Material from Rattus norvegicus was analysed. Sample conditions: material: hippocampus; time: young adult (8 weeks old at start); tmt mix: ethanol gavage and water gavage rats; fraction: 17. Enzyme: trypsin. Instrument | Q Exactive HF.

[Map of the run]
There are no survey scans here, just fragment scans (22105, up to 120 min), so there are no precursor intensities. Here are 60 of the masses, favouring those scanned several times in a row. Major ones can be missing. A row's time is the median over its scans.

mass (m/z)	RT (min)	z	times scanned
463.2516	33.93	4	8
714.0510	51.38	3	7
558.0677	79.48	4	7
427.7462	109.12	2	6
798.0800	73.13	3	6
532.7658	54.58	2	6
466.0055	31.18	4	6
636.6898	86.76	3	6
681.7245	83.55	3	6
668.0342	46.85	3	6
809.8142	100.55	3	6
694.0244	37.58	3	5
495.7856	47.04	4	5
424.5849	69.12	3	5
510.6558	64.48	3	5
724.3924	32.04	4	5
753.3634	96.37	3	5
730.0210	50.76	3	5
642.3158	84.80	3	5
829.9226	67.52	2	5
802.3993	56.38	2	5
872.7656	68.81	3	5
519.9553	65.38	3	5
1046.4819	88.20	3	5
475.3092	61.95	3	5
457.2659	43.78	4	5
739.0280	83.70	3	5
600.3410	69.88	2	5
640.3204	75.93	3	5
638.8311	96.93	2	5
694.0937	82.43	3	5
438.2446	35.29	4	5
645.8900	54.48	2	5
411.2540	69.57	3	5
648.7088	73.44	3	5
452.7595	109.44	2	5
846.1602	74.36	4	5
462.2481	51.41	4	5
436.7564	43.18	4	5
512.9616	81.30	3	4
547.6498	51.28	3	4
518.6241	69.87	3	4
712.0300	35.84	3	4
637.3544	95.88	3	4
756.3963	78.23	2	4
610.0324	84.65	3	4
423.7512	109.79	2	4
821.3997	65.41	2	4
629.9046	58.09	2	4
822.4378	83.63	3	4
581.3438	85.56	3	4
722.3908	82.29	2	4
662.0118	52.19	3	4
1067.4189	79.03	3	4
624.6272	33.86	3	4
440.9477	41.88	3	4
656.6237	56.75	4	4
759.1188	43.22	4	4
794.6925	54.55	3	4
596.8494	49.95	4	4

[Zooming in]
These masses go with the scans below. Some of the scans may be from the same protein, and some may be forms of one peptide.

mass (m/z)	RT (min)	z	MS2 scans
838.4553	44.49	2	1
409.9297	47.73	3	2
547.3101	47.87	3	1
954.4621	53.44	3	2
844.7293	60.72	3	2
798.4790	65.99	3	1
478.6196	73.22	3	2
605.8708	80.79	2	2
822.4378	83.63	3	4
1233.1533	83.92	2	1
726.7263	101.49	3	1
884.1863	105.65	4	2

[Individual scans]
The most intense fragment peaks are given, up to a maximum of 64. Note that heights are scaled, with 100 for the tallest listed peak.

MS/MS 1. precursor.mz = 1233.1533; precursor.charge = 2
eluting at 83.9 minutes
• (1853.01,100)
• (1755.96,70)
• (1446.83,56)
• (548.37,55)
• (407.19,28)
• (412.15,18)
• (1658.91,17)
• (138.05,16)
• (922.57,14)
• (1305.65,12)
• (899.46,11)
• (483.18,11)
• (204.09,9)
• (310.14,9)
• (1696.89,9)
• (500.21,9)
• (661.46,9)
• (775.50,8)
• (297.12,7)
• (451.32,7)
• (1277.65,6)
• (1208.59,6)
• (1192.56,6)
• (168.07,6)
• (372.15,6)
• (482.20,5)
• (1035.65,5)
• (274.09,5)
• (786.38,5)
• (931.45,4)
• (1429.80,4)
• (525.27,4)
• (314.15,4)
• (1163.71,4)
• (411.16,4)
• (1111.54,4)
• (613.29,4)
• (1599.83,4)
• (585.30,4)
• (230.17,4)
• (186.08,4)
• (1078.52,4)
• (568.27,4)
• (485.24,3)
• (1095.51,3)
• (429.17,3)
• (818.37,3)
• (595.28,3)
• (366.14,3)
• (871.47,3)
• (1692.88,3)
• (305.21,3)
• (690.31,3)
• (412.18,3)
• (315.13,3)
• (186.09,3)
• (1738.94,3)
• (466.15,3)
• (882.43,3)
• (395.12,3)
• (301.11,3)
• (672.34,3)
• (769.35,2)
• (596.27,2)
Peptide call: QGQDAIPPPDPGEQIFNLPK(+304.21)
Confidence in the match: confident
Fragment assignments:
• (1853.01,100) y14
• (1755.96,70) y13
• (1446.83,56) y10
• (548.37,55) y2
• (407.19,28) PPPD internal
• (412.15,18) b4-NH3
• (1658.91,17) y12
• (138.05,16) none
• (922.57,14) y5
• (1305.65,12) none
• (899.46,11) none
• (483.18,11) b5-NH3
• (204.09,9) none
• (310.14,9) PPD internal
• (1696.89,9) none
• (500.21,9) b5
• (661.46,9) y3
• (775.50,8) y4
• (297.12,7) b3-NH3
• (451.32,7) y1
• (1277.65,6) none
• (1208.59,6) none
• (1192.56,6) none
• (168.07,6) none
• (372.15,6) GQDA internal
• (482.20,5) b5-H2O
• (1035.65,5) y6
• (274.09,5) none
• (786.38,5) none
• (931.45,4) none
• (1429.80,4) y10-NH3
• (525.27,4) PGEQI internal
• (314.15,4) b3
• (1163.71,4) y7
• (411.16,4) b4-H2O
• (1111.54,4) none
• (613.29,4) b6
• (1599.83,4) none
• (585.30,4) a6
• (230.17,4) none
• (186.08,4) none
• (1078.52,4) none
• (568.27,4) none
• (485.24,3) none
• (1095.51,3) none
• (429.17,3) b4
• (818.37,3) none
• (595.28,3) b6-H2O
• (366.14,3) none
• (871.47,3) none
• (1692.88,3) none
• (305.21,3) tag ion
• (690.31,3) none
• (412.18,3) PGEQ internal
• (315.13,3) QDA internal
• (186.09,3) b2
• (1738.94,3) y13-NH3
• (466.15,3) none
• (882.43,3) none
• (395.12,3) none
• (301.11,3) GQD internal
• (672.34,3) PGEQIF internal
• (769.35,2) none
• (596.27,2) b6-NH3

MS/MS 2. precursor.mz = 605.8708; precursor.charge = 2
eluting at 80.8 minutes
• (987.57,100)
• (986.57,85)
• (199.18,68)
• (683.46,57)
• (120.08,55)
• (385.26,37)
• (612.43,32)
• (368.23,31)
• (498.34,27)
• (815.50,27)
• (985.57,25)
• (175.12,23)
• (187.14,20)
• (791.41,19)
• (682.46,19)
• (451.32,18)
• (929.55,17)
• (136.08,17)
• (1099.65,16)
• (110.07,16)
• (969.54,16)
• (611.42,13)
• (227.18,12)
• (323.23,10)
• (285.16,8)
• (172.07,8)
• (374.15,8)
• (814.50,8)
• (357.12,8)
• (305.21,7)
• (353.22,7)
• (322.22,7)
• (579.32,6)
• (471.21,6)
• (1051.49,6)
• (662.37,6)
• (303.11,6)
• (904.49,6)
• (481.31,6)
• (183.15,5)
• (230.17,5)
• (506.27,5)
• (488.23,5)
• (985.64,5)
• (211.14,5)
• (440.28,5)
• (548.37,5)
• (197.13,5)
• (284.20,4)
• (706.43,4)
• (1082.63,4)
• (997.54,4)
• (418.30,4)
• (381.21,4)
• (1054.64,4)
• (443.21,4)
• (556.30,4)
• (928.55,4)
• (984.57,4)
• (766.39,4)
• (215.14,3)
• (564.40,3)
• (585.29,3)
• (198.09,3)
Peptide call: unidentified

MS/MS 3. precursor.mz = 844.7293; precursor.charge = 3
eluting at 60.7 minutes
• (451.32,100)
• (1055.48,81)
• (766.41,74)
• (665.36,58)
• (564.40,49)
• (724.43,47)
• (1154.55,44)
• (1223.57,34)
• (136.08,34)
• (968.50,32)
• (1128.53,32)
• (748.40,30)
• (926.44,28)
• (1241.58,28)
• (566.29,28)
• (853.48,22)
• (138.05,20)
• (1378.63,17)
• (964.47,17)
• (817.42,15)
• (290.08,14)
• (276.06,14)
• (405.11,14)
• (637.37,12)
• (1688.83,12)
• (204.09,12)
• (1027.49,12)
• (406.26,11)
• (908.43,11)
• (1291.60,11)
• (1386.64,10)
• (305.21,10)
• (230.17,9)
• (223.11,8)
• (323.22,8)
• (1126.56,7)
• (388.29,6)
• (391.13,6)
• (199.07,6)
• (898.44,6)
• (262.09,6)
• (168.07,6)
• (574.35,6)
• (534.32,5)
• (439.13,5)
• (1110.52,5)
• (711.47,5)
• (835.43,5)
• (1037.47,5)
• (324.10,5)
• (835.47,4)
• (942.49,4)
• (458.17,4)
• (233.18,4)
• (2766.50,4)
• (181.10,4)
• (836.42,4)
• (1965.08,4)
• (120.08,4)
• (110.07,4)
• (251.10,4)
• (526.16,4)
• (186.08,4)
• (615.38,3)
Peptide call: (+304.21)-TC(+57.02)VTC(+57.02)EVSYC(+57.02)DEC(+57.02)LK(+304.21)
Confidence in the match: confident
Fragment assignments:
• (451.32,100) y1
• (1055.48,81) b6
• (766.41,74) b4
• (665.36,58) b3
• (564.40,49) y2
• (724.43,47) y3
• (1154.55,44) b7
• (1223.57,34) b8-H2O
• (136.08,34) imm(Y)
• (968.50,32) y5
• (1128.53,32) y6
• (748.40,30) b4-H2O
• (926.44,28) b5
• (1241.58,28) b8
• (566.29,28) b2
• (853.48,22) y4
• (138.05,20) none
• (1378.63,17) y8
• (964.47,17) none
• (817.42,15) none
• (290.08,14) C(+57.02)E internal
• (276.06,14) C(+57.02)D internal
• (405.11,14) C(+57.02)DE internal
• (637.37,12) a3
• (1688.83,12) none
• (204.09,12) none
• (1027.49,12) a6
• (406.26,11) b1
• (908.43,11) b5-H2O
• (1291.60,11) y7
• (1386.64,10) b9-H2O
• (305.21,10) tag ion
• (230.17,9) none
• (223.11,8) SY-CO internal
• (323.22,8) none
• (1126.56,7) a7
• (388.29,6) none
• (391.13,6) TC(+57.02)E internal
• (199.07,6) none
• (898.44,6) a5
• (262.09,6) TC(+57.02) internal
• (168.07,6) none
• (574.35,6) none
• (534.32,5) none
• (439.13,5) YC(+57.02)D internal
• (1110.52,5) y6-H2O
• (711.47,5) none
• (835.43,5) none
• (1037.47,5) b6-H2O
• (324.10,5) YC(+57.02) internal
• (835.47,4) y4-H2O
• (942.49,4) none
• (458.17,4) none
• (233.18,4) none
• (2766.50,4) none
• (181.10,4) none
• (836.42,4) none
• (1965.08,4) none
• (120.08,4) none
• (110.07,4) none
• (251.10,4) SY internal
• (526.16,4) SYC(+57.02)D internal
• (186.08,4) none
• (615.38,3) none

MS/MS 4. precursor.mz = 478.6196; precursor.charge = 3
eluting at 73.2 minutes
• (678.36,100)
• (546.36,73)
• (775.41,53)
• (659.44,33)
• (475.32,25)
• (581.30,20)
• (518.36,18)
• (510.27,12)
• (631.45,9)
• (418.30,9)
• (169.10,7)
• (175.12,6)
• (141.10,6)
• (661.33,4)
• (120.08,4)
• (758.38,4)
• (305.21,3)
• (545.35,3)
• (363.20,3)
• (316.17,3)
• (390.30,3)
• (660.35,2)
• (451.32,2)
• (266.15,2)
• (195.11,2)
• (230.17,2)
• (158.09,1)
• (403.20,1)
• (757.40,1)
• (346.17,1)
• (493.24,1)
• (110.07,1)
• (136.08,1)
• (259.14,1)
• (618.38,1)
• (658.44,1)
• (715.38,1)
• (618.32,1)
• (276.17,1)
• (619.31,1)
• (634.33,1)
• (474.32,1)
Peptide call: (+304.21)-LGALPPAFSTR
Confidence in the match: confident
Fragment assignments:
• (678.36,100) y6
• (546.36,73) b3
• (775.41,53) y7
• (659.44,33) b4
• (475.32,25) b2
• (581.30,20) y5
• (518.36,18) a3
• (510.27,12) y4
• (631.45,9) a4
• (418.30,9) b1
• (169.10,7) PA internal
• (175.12,6) y1
• (141.10,6) PA-CO internal
• (661.33,4) y6-NH3
• (120.08,4) imm(F)
• (758.38,4) y7-NH3
• (305.21,3) tag ion
• (545.35,3) none
• (363.20,3) y3
• (316.17,3) PAF internal
• (390.30,3) a1
• (660.35,2) y6-H2O
• (451.32,2) none
• (266.15,2) PPA internal
• (195.11,2) PP internal
• (230.17,2) none
• (158.09,1) y1-NH3
• (403.20,1) PAFS internal
• (757.40,1) y7-H2O
• (346.17,1) y3-NH3
• (493.24,1) y4-NH3
• (110.07,1) none
• (136.08,1) none
• (259.14,1) y2-NH3
• (618.38,1) none
• (658.44,1) none
• (715.38,1) none
• (618.32,1) none
• (276.17,1) y2
• (619.31,1) none
• (634.33,1) none
• (474.32,1) none

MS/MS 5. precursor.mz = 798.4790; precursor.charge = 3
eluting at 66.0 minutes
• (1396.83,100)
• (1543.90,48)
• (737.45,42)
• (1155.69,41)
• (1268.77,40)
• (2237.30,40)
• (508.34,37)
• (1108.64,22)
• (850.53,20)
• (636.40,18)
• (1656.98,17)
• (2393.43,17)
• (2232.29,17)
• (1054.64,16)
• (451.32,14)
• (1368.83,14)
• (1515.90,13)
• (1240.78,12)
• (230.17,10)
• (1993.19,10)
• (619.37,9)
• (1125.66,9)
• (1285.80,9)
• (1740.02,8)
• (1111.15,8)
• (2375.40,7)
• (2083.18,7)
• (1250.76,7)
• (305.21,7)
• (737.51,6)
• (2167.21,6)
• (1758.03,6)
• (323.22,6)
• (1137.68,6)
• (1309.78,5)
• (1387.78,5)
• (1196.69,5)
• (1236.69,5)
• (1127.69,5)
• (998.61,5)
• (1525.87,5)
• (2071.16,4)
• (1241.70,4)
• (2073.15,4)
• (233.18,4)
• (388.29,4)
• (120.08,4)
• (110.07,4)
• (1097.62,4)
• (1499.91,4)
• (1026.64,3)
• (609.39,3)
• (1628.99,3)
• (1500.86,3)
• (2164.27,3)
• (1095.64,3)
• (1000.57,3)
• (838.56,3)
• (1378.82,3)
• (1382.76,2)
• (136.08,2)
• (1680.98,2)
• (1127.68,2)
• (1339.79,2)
Peptide call: (+304.21)-K(+304.21)TSETIQFLTQGK(+304.21)
Confidence in the match: confident
Fragment assignments:
• (1396.83,100) b7
• (1543.90,48) b8
• (737.45,42) y4
• (1155.69,41) b5
• (1268.77,40) b6
• (2237.30,40) none
• (508.34,37) y2
• (1108.64,22) y7-NH3
• (850.53,20) y5
• (636.40,18) y3
• (1656.98,17) b9
• (2393.43,17) p
• (2232.29,17) none
• (1054.64,16) b4
• (451.32,14) y1
• (1368.83,14) a7
• (1515.90,13) a8
• (1240.78,12) a6
• (230.17,10) none
• (1993.19,10) none
• (619.37,9) y3-NH3
• (1125.66,9) y7
• (1285.80,9) none
• (1740.02,8) b10-H2O
• (1111.15,8) none
• (2375.40,7) none
• (2083.18,7) none
• (1250.76,7) b6-H2O
• (305.21,7) tag ion
• (737.51,6) b1
• (2167.21,6) none
• (1758.03,6) b10
• (323.22,6) none
• (1137.68,6) b5-H2O
• (1309.78,5) none
• (1387.78,5) none
• (1196.69,5) none
• (1236.69,5) none
• (1127.69,5) a5
• (998.61,5) none
• (1525.87,5) b8-H2O
• (2071.16,4) none
• (1241.70,4) none
• (2073.15,4) none
• (233.18,4) none
• (388.29,4) none
• (120.08,4) imm(F)
• (110.07,4) none
• (1097.62,4) none
• (1499.91,4) none
• (1026.64,3) a4
• (609.39,3) none
• (1628.99,3) a9
• (1500.86,3) none
• (2164.27,3) none
• (1095.64,3) none
• (1000.57,3) none
• (838.56,3) b2
• (1378.82,3) b7-H2O
• (1382.76,2) none
• (136.08,2) none
• (1680.98,2) none
• (1127.68,2) none
• (1339.79,2) y9

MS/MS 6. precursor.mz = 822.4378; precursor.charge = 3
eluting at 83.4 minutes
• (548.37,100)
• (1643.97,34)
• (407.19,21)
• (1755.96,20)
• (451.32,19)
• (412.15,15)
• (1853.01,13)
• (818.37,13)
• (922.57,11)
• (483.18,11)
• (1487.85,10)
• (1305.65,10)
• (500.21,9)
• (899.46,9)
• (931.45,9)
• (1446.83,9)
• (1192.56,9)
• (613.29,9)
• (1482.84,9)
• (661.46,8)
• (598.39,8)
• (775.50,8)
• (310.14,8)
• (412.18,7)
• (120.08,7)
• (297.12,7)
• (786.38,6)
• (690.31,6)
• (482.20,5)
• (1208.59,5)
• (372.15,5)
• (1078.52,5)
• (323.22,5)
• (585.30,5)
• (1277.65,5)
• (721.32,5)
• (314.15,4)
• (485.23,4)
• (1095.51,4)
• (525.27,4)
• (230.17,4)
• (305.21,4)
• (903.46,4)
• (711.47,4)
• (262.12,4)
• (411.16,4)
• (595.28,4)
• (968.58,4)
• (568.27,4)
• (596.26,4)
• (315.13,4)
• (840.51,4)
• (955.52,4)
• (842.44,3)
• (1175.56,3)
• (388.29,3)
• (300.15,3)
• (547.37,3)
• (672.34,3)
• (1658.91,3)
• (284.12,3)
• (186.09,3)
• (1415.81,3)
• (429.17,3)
Same neutral mass as scan 1, at another charge and at about the same time. The peaks in common include scan 1's y2, y3, y4, y5, y10, y12, y13 and y14.
Peptide call: QGQDAIPPPDPGEQIFNLPK(+304.21)
Confidence in the match: confident
Fragment assignments:
• (548.37,100) y2
• (1643.97,34) none
• (407.19,21) PPPD internal
• (1755.96,20) y13
• (451.32,19) y1
• (412.15,15) b4-NH3
• (1853.01,13) y14
• (818.37,13) none
• (922.57,11) y5
• (483.18,11) b5-NH3
• (1487.85,10) none
• (1305.65,10) none
• (500.21,9) b5
• (899.46,9) none
• (931.45,9) none
• (1446.83,9) y10
• (1192.56,9) none
• (613.29,9) b6
• (1482.84,9) none
• (661.46,8) y3
• (598.39,8) none
• (775.50,8) y4
• (310.14,8) PPD internal
• (412.18,7) PGEQ internal
• (120.08,7) imm(F)
• (297.12,7) b3-NH3
• (786.38,6) none
• (690.31,6) none
• (482.20,5) b5-H2O
• (1208.59,5) none
• (372.15,5) GQDA internal
• (1078.52,5) none
• (323.22,5) none
• (585.30,5) a6
• (1277.65,5) none
• (721.32,5) none
• (314.15,4) b3
• (485.23,4) none
• (1095.51,4) none
• (525.27,4) PGEQI internal
• (230.17,4) none
• (305.21,4) tag ion
• (903.46,4) none
• (711.47,4) none
• (262.12,4) FN internal
• (411.16,4) b4-H2O
• (595.28,4) b6-H2O
• (968.58,4) none
• (568.27,4) none
• (596.26,4) b6-NH3
• (315.13,4) QDA internal
• (840.51,4) none
• (955.52,4) none
• (842.44,3) none
• (1175.56,3) none
• (388.29,3) none
• (300.15,3) DAI internal
• (547.37,3) none
• (672.34,3) PGEQIF internal
• (1658.91,3) y12
• (284.12,3) PGE internal
• (186.09,3) b2
• (1415.81,3) none
• (429.17,3) b4

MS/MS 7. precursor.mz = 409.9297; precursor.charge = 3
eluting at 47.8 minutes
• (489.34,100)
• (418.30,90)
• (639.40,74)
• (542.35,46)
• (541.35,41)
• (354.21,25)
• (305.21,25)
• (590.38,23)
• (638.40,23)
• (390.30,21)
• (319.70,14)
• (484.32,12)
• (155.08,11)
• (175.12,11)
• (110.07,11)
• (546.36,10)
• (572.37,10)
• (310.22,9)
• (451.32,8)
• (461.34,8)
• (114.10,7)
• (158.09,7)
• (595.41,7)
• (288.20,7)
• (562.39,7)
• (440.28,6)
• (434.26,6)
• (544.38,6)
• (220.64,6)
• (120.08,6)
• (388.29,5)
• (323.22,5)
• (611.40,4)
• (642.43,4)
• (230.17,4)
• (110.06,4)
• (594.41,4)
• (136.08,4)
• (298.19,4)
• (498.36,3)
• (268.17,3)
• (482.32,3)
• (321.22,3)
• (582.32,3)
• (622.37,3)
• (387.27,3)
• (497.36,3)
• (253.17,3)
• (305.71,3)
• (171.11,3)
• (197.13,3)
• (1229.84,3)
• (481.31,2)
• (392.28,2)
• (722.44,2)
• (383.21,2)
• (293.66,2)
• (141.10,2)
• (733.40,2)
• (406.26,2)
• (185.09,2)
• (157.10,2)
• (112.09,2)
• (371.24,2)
Peptide call: (+304.21)-TLPQIVPR
Confidence in the match: tentative
Fragment assignments:
• (489.34,100) none
• (418.30,90) none
• (639.40,74) none
• (542.35,46) none
• (541.35,41) none
• (354.21,25) y3-NH3
• (305.21,25) tag ion
• (590.38,23) none
• (638.40,23) none
• (390.30,21) none
• (319.70,14) none
• (484.32,12) y4
• (155.08,11) none
• (175.12,11) y1
• (110.07,11) none
• (546.36,10) none
• (572.37,10) none
• (310.22,9) none
• (451.32,8) none
• (461.34,8) none
• (114.10,7) none
• (158.09,7) y1-NH3
• (595.41,7) none
• (288.20,7) none
• (562.39,7) none
• (440.28,6) none
• (434.26,6) none
• (544.38,6) none
• (220.64,6) none
• (120.08,6) none
• (388.29,5) none
• (323.22,5) none
• (611.40,4) none
• (642.43,4) none
• (230.17,4) none
• (110.06,4) none
• (594.41,4) none
• (136.08,4) none
• (298.19,4) y5-NH3++
• (498.36,3) none
• (268.17,3) none
• (482.32,3) none
• (321.22,3) none
• (582.32,3) none
• (622.37,3) none
• (387.27,3) none
• (497.36,3) none
• (253.17,3) none
• (305.71,3) none
• (171.11,3) none
• (197.13,3) none
• (1229.84,3) none
• (481.31,2) none
• (392.28,2) none
• (722.44,2) none
• (383.21,2) none
• (293.66,2) none
• (141.10,2) none
• (733.40,2) none
• (406.26,2) b1
• (185.09,2) none
• (157.10,2) none
• (112.09,2) imm(R-NH3)
• (371.24,2) y3

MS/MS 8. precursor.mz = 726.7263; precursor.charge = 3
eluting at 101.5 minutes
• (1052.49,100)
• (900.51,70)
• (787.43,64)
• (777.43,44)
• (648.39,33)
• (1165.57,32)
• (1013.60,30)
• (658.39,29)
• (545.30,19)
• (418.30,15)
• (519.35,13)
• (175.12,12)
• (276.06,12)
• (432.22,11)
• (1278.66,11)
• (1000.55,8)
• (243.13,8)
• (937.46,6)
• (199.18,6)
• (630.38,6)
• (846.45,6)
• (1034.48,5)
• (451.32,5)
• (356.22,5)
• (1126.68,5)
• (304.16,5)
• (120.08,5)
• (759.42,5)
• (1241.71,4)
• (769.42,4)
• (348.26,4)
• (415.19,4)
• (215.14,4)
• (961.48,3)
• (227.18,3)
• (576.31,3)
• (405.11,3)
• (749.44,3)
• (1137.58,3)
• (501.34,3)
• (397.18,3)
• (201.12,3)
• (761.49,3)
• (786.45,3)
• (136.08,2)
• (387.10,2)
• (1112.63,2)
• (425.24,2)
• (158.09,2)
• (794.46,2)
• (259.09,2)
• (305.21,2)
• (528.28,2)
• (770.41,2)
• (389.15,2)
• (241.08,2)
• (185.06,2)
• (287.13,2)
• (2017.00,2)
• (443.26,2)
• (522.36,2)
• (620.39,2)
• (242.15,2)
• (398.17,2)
Peptide call: (+304.21)-LTEEC(+57.02)DLLIEIIQER
Confidence in the match: confident
Fragment assignments:
• (1052.49,100) b6
• (900.51,70) y7
• (787.43,64) y6
• (777.43,44) b4
• (648.39,33) b3
• (1165.57,32) b7
• (1013.60,30) y8
• (658.39,29) y5
• (545.30,19) y4
• (418.30,15) b1
• (519.35,13) b2
• (175.12,12) y1
• (276.06,12) C(+57.02)D internal
• (432.22,11) y3
• (1278.66,11) b8
• (1000.55,8) none
• (243.13,8) IE internal
• (937.46,6) b5
• (199.18,6) LL-CO internal
• (630.38,6) b3-H2O
• (846.45,6) none
• (1034.48,5) b6-H2O
• (451.32,5) none
• (356.22,5) LIE internal
• (1126.68,5) y9
• (304.16,5) y2
• (120.08,5) none
• (759.42,5) b4-H2O
• (1241.71,4) y10
• (769.42,4) y6-H2O
• (348.26,4) none
• (415.19,4) y3-NH3
• (215.14,4) IE-CO internal
• (961.48,3) none
• (227.18,3) LL internal
• (576.31,3) none
• (405.11,3) EC(+57.02)D internal
• (749.44,3) a4
• (1137.58,3) a7
• (501.34,3) b2-H2O
• (397.18,3) none
• (201.12,3) none
• (761.49,3) none
• (786.45,3) none
• (136.08,2) none
• (387.10,2) EC(+57.02)D-H2O internal
• (1112.63,2) none
• (425.24,2) none
• (158.09,2) y1-NH3
• (794.46,2) none
• (259.09,2) EE internal
• (305.21,2) tag ion
• (528.28,2) y4-NH3
• (770.41,2) y6-NH3
• (389.15,2) C(+57.02)DL internal
• (241.08,2) EE-H2O internal
• (185.06,2) none
• (287.13,2) y2-NH3
• (2017.00,2) none
• (443.26,2) none
• (522.36,2) none
• (620.39,2) a3
• (242.15,2) IQ internal
• (398.17,2) none

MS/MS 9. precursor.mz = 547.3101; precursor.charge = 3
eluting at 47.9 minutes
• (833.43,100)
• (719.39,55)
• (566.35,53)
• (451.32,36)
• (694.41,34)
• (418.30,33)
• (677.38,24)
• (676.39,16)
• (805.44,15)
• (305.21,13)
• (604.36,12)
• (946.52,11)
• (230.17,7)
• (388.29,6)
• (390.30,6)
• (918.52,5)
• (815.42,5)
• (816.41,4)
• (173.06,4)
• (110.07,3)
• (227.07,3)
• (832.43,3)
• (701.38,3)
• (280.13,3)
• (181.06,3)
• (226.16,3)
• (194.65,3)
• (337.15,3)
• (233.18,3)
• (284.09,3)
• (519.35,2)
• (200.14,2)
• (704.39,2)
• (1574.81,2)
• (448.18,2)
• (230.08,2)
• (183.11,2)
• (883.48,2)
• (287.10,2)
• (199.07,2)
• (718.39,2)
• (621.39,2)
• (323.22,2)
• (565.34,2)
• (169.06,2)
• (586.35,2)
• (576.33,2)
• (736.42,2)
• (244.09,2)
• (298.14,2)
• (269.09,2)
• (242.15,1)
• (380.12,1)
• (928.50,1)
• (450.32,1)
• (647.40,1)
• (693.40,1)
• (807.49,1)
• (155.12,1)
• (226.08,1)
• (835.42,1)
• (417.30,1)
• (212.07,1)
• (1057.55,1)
Peptide call: (+304.21)-LEGDNIQDK(+304.21)
Confidence in the match: confident
Fragment assignments:
• (833.43,100) b5
• (719.39,55) b4
• (566.35,53) y2
• (451.32,36) y1
• (694.41,34) y3
• (418.30,33) b1
• (677.38,24) y3-NH3
• (676.39,16) y3-H2O
• (805.44,15) a5
• (305.21,13) tag ion
• (604.36,12) b3
• (946.52,11) b6
• (230.17,7) none
• (388.29,6) none
• (390.30,6) a1
• (918.52,5) a6
• (815.42,5) b5-H2O
• (816.41,4) b5-NH3
• (173.06,4) GD internal
• (110.07,3) none
• (227.07,3) none
• (832.43,3) none
• (701.38,3) b4-H2O
• (280.13,3) none
• (181.06,3) none
• (226.16,3) y1++
• (194.65,3) none
• (337.15,3) none
• (233.18,3) none
• (284.09,3) none
• (519.35,2) a2
• (200.14,2) none
• (704.39,2) none
• (1574.81,2) none
• (448.18,2) none
• (230.08,2) DN internal
• (183.11,2) none
• (883.48,2) none
• (287.10,2) GDN internal
• (199.07,2) none
• (718.39,2) none
• (621.39,2) none
• (323.22,2) none
• (565.34,2) none
• (169.06,2) none
• (586.35,2) b3-H2O
• (576.33,2) none
• (736.42,2) none
• (244.09,2) QD internal
• (298.14,2) none
• (269.09,2) none
• (242.15,1) IQ internal
• (380.12,1) none
• (928.50,1) b6-H2O
• (450.32,1) none
• (647.40,1) none
• (693.40,1) none
• (807.49,1) y4
• (155.12,1) none
• (226.08,1) none
• (835.42,1) none
• (417.30,1) none
• (212.07,1) none
• (1057.55,1) b7-NH3

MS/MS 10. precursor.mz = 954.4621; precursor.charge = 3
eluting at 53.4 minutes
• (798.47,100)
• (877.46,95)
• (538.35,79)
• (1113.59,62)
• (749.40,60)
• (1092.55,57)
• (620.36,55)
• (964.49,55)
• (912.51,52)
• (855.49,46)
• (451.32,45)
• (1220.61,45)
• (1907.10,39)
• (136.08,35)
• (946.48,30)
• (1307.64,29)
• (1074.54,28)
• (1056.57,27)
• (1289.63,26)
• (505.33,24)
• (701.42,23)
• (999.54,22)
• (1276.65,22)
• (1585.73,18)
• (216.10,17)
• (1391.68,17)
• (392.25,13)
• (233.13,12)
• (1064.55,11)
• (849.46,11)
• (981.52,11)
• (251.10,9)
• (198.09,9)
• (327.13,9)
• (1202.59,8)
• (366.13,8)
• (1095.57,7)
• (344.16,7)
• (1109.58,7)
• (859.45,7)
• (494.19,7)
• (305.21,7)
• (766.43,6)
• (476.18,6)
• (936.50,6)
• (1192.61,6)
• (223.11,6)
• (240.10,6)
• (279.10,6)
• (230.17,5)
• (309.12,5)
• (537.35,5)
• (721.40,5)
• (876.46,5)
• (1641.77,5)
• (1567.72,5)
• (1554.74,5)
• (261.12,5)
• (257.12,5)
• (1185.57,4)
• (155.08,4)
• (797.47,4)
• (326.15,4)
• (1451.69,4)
Peptide call: (+304.21)-SIDEQSQQSYDYGGSGGPYSK(+304.21)
Confidence in the match: confident
Fragment assignments:
• (798.47,100) y4
• (877.46,95) b5
• (538.35,79) y2
• (1113.59,62) y9
• (749.40,60) b4
• (1092.55,57) b7
• (620.36,55) b3
• (964.49,55) b6
• (912.51,52) y6
• (855.49,46) y5
• (451.32,45) y1
• (1220.61,45) b8
• (1907.10,39) none
• (136.08,35) imm(Y)
• (946.48,30) b6-H2O
• (1307.64,29) b9
• (1074.54,28) b7-H2O
• (1056.57,27) y8
• (1289.63,26) b9-H2O
• (505.33,24) b2
• (701.42,23) y3
• (999.54,22) y7
• (1276.65,22) y10
• (1585.73,18) b11
• (216.10,17) QS internal
• (1391.68,17) y11
• (392.25,13) b1
• (233.13,12) PY-CO internal
• (1064.55,11) a7
• (849.46,11) a5
• (981.52,11) none
• (251.10,9) SY internal
• (198.09,9) QS-H2O internal
• (327.13,9) none
• (1202.59,8) b8-H2O
• (366.13,8) SYD internal
• (1095.57,7) y9-H2O
• (344.16,7) QSQ internal
• (1109.58,7) none
• (859.45,7) b5-H2O
• (494.19,7) QSYD internal
• (305.21,7) tag ion
• (766.43,6) none
• (476.18,6) none
• (936.50,6) a6
• (1192.61,6) a8
• (223.11,6) SY-CO internal
• (240.10,6) none
• (279.10,6) YD internal
• (230.17,5) none
• (309.12,5) none
• (537.35,5) none
• (721.40,5) a4
• (876.46,5) none
• (1641.77,5) y13
• (1567.72,5) b11-H2O
• (1554.74,5) y12
• (261.12,5) PY internal
• (257.12,5) QQ internal
• (1185.57,4) none
• (155.08,4) GP internal
• (797.47,4) none
• (326.15,4) QSQ-H2O internal
• (1451.69,4) none

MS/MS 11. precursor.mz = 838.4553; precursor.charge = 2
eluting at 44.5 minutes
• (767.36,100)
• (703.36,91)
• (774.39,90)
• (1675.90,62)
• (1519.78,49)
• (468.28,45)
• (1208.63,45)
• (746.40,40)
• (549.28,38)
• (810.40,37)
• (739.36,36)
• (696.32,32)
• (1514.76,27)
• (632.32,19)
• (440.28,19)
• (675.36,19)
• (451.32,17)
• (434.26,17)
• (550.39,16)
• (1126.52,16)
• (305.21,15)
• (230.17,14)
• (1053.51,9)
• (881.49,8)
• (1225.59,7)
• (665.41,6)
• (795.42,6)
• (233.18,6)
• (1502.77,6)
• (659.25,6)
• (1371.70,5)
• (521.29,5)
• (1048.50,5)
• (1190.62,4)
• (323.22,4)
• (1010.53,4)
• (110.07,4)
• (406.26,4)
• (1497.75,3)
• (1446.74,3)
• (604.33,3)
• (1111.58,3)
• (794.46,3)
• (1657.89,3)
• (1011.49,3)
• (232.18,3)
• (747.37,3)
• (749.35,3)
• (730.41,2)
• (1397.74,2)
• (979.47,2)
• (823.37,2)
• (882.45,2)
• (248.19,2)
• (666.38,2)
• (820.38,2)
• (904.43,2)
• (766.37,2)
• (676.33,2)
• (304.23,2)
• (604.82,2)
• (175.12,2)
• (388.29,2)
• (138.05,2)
Peptide call: (+304.21)-YPTESEDVK(+304.21)
Confidence in the match: confident
Fragment assignments:
• (767.36,100) none
• (703.36,91) none
• (774.39,90) none
• (1675.90,62) p
• (1519.78,49) none
• (468.28,45) b1
• (1208.63,45) y8
• (746.40,40) none
• (549.28,38) none
• (810.40,37) none
• (739.36,36) none
• (696.32,32) none
• (1514.76,27) none
• (632.32,19) none
• (440.28,19) a1
• (675.36,19) none
• (451.32,17) y1
• (434.26,17) none
• (550.39,16) y2
• (1126.52,16) b7
• (305.21,15) tag ion
• (230.17,14) none
• (1053.51,9) none
• (881.49,8) y5
• (1225.59,7) b8
• (665.41,6) y3
• (795.42,6) b4
• (233.18,6) none
• (1502.77,6) none
• (659.25,6) PTESED internal
• (1371.70,5) none
• (521.29,5) none
• (1048.50,5) none
• (1190.62,4) y8-H2O
• (323.22,4) none
• (1010.53,4) y6
• (110.07,4) none
• (406.26,4) none
• (1497.75,3) none
• (1446.74,3) none
• (604.33,3) none
• (1111.58,3) y7
• (794.46,3) y4
• (1657.89,3) none
• (1011.49,3) b6
• (232.18,3) none
• (747.37,3) none
• (749.35,3) none
• (730.41,2) none
• (1397.74,2) none
• (979.47,2) none
• (823.37,2) none
• (882.45,2) b5
• (248.19,2) none
• (666.38,2) b3
• (820.38,2) none
• (904.43,2) none
• (766.37,2) none
• (676.33,2) none
• (304.23,2) none
• (604.82,2) y8++
• (175.12,2) none
• (388.29,2) none
• (138.05,2) none

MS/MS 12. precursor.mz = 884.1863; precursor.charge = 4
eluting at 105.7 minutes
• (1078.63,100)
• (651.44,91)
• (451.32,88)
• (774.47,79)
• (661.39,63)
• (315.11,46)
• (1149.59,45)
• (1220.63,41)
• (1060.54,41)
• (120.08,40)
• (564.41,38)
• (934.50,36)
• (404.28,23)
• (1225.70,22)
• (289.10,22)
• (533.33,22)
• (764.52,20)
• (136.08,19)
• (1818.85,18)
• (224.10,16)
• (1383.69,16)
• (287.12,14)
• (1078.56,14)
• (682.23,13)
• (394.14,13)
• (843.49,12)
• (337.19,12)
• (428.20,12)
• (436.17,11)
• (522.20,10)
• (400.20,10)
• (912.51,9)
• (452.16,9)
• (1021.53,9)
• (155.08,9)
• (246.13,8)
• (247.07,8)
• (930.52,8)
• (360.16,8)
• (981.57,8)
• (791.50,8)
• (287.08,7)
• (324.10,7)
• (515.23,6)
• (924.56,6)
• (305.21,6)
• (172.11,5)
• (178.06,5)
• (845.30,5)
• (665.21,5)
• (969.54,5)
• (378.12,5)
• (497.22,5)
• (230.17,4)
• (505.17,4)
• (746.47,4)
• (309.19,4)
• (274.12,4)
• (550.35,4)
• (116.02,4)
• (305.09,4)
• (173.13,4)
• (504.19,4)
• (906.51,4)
Peptide call: (+304.21)-VEQLC(+57.02)SGAAYC(+57.02)QFMDMLFPGC(+57.02)ISLK(+304.21)
Confidence in the match: confident
Fragment assignments:
• (1078.63,100) y7
• (651.44,91) y3
• (451.32,88) y1
• (774.47,79) b4
• (661.39,63) b3
• (315.11,46) PGC(+57.02) internal
• (1149.59,45) b8
• (1220.63,41) b9
• (1060.54,41) b7-H2O
• (120.08,40) imm(F)
• (564.41,38) y2
• (934.50,36) b5
• (404.28,23) b1
• (1225.70,22) y8
• (289.10,22) C(+57.02)Q internal
• (533.33,22) b2
• (764.52,20) y4
• (136.08,19) imm(Y)
• (1818.85,18) b13
• (224.10,16) none
• (1383.69,16) b10
• (287.12,14) none
• (1078.56,14) b7
• (682.23,13) none
• (394.14,13) FMD internal
• (843.49,12) none
• (337.19,12) none
• (428.20,12) PGC(+57.02)I internal
• (436.17,11) C(+57.02)QF internal
• (522.20,10) QFMD internal
• (400.20,10) none
• (912.51,9) none
• (452.16,9) YC(+57.02)Q internal
• (1021.53,9) b6
• (155.08,9) PG internal
• (246.13,8) LC(+57.02)-CO internal
• (247.07,8) MD internal
• (930.52,8) none
• (360.16,8) none
• (981.57,8) y6
• (791.50,8) none
• (287.08,7) C(+57.02)SG-H2O internal
• (324.10,7) YC(+57.02) internal
• (515.23,6) PGC(+57.02)IS internal
• (924.56,6) y5
• (305.21,6) tag ion
• (172.11,5) none
• (178.06,5) none
• (845.30,5) none
• (665.21,5) none
• (969.54,5) none
• (378.12,5) MDM internal
• (497.22,5) none
• (230.17,4) none
• (505.17,4) none
• (746.47,4) a4
• (309.19,4) none
• (274.12,4) LC(+57.02) internal
• (550.35,4) none
• (116.02,4) none
• (305.09,4) C(+57.02)SG internal
• (173.13,4) none
• (504.19,4) none
• (906.51,4) a5

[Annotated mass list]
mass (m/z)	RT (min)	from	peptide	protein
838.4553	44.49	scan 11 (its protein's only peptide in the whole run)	(+304.21)-YPTESEDVK(+304.21)	Slc18a3 (rests on one peptide)
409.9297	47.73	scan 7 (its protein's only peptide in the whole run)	(+304.21)-TLPQIVPR (only a guess)	Spmip6, if the peptide is right (rests on one peptide)
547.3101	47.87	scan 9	(+304.21)-LEGDNIQDK(+304.21)	Snd1
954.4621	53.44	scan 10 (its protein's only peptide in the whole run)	(+304.21)-SIDEQSQQSYDYGGSGGPYSK(+304.21)	Yipf5 (rests on one peptide)
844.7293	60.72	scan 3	(+304.21)-TC(+57.02)VTC(+57.02)EVSYC(+57.02)DEC(+57.02)LK(+304.21)	Mid1
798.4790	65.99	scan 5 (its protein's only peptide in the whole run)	(+304.21)-K(+304.21)TSETIQFLTQGK(+304.21)	EEF1A lysine methyltransferase 1 (A6KHC3) (rests on one peptide)
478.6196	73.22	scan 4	(+304.21)-LGALPPAFSTR	Snd1
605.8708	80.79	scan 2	no label	-
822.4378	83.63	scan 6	QGQDAIPPPDPGEQIFNLPK(+304.21)	Mapre2
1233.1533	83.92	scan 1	QGQDAIPPPDPGEQIFNLPK(+304.21)	Mapre2
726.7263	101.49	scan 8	(+304.21)-LTEEC(+57.02)DLLIEIIQER	Mid1
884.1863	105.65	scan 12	(+304.21)-VEQLC(+57.02)SGAAYC(+57.02)QFMDMLFPGC(+57.02)ISLK(+304.21)	Mapre2

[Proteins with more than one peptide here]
- Scans 1, 6 and 12: 2 peptides of Microtubule-associated protein RP/EB family member 2 (Mapre2, Q3B8Q0). These scans cover residues 77-101 and 173-192 of its 326 residues.
- Scans 3 and 8: 2 peptides of E3 ubiquitin-protein ligase Midline-1 (Mid1, P82458). These scans cover residues 133-147 and 262-276 of its 667 residues.
- Scans 4 and 9: 2 peptides of Staphylococcal nuclease domain-containing protein 1 (Snd1, Q66X93). These scans cover residues 377-385 and 776-786 of its 909 residues.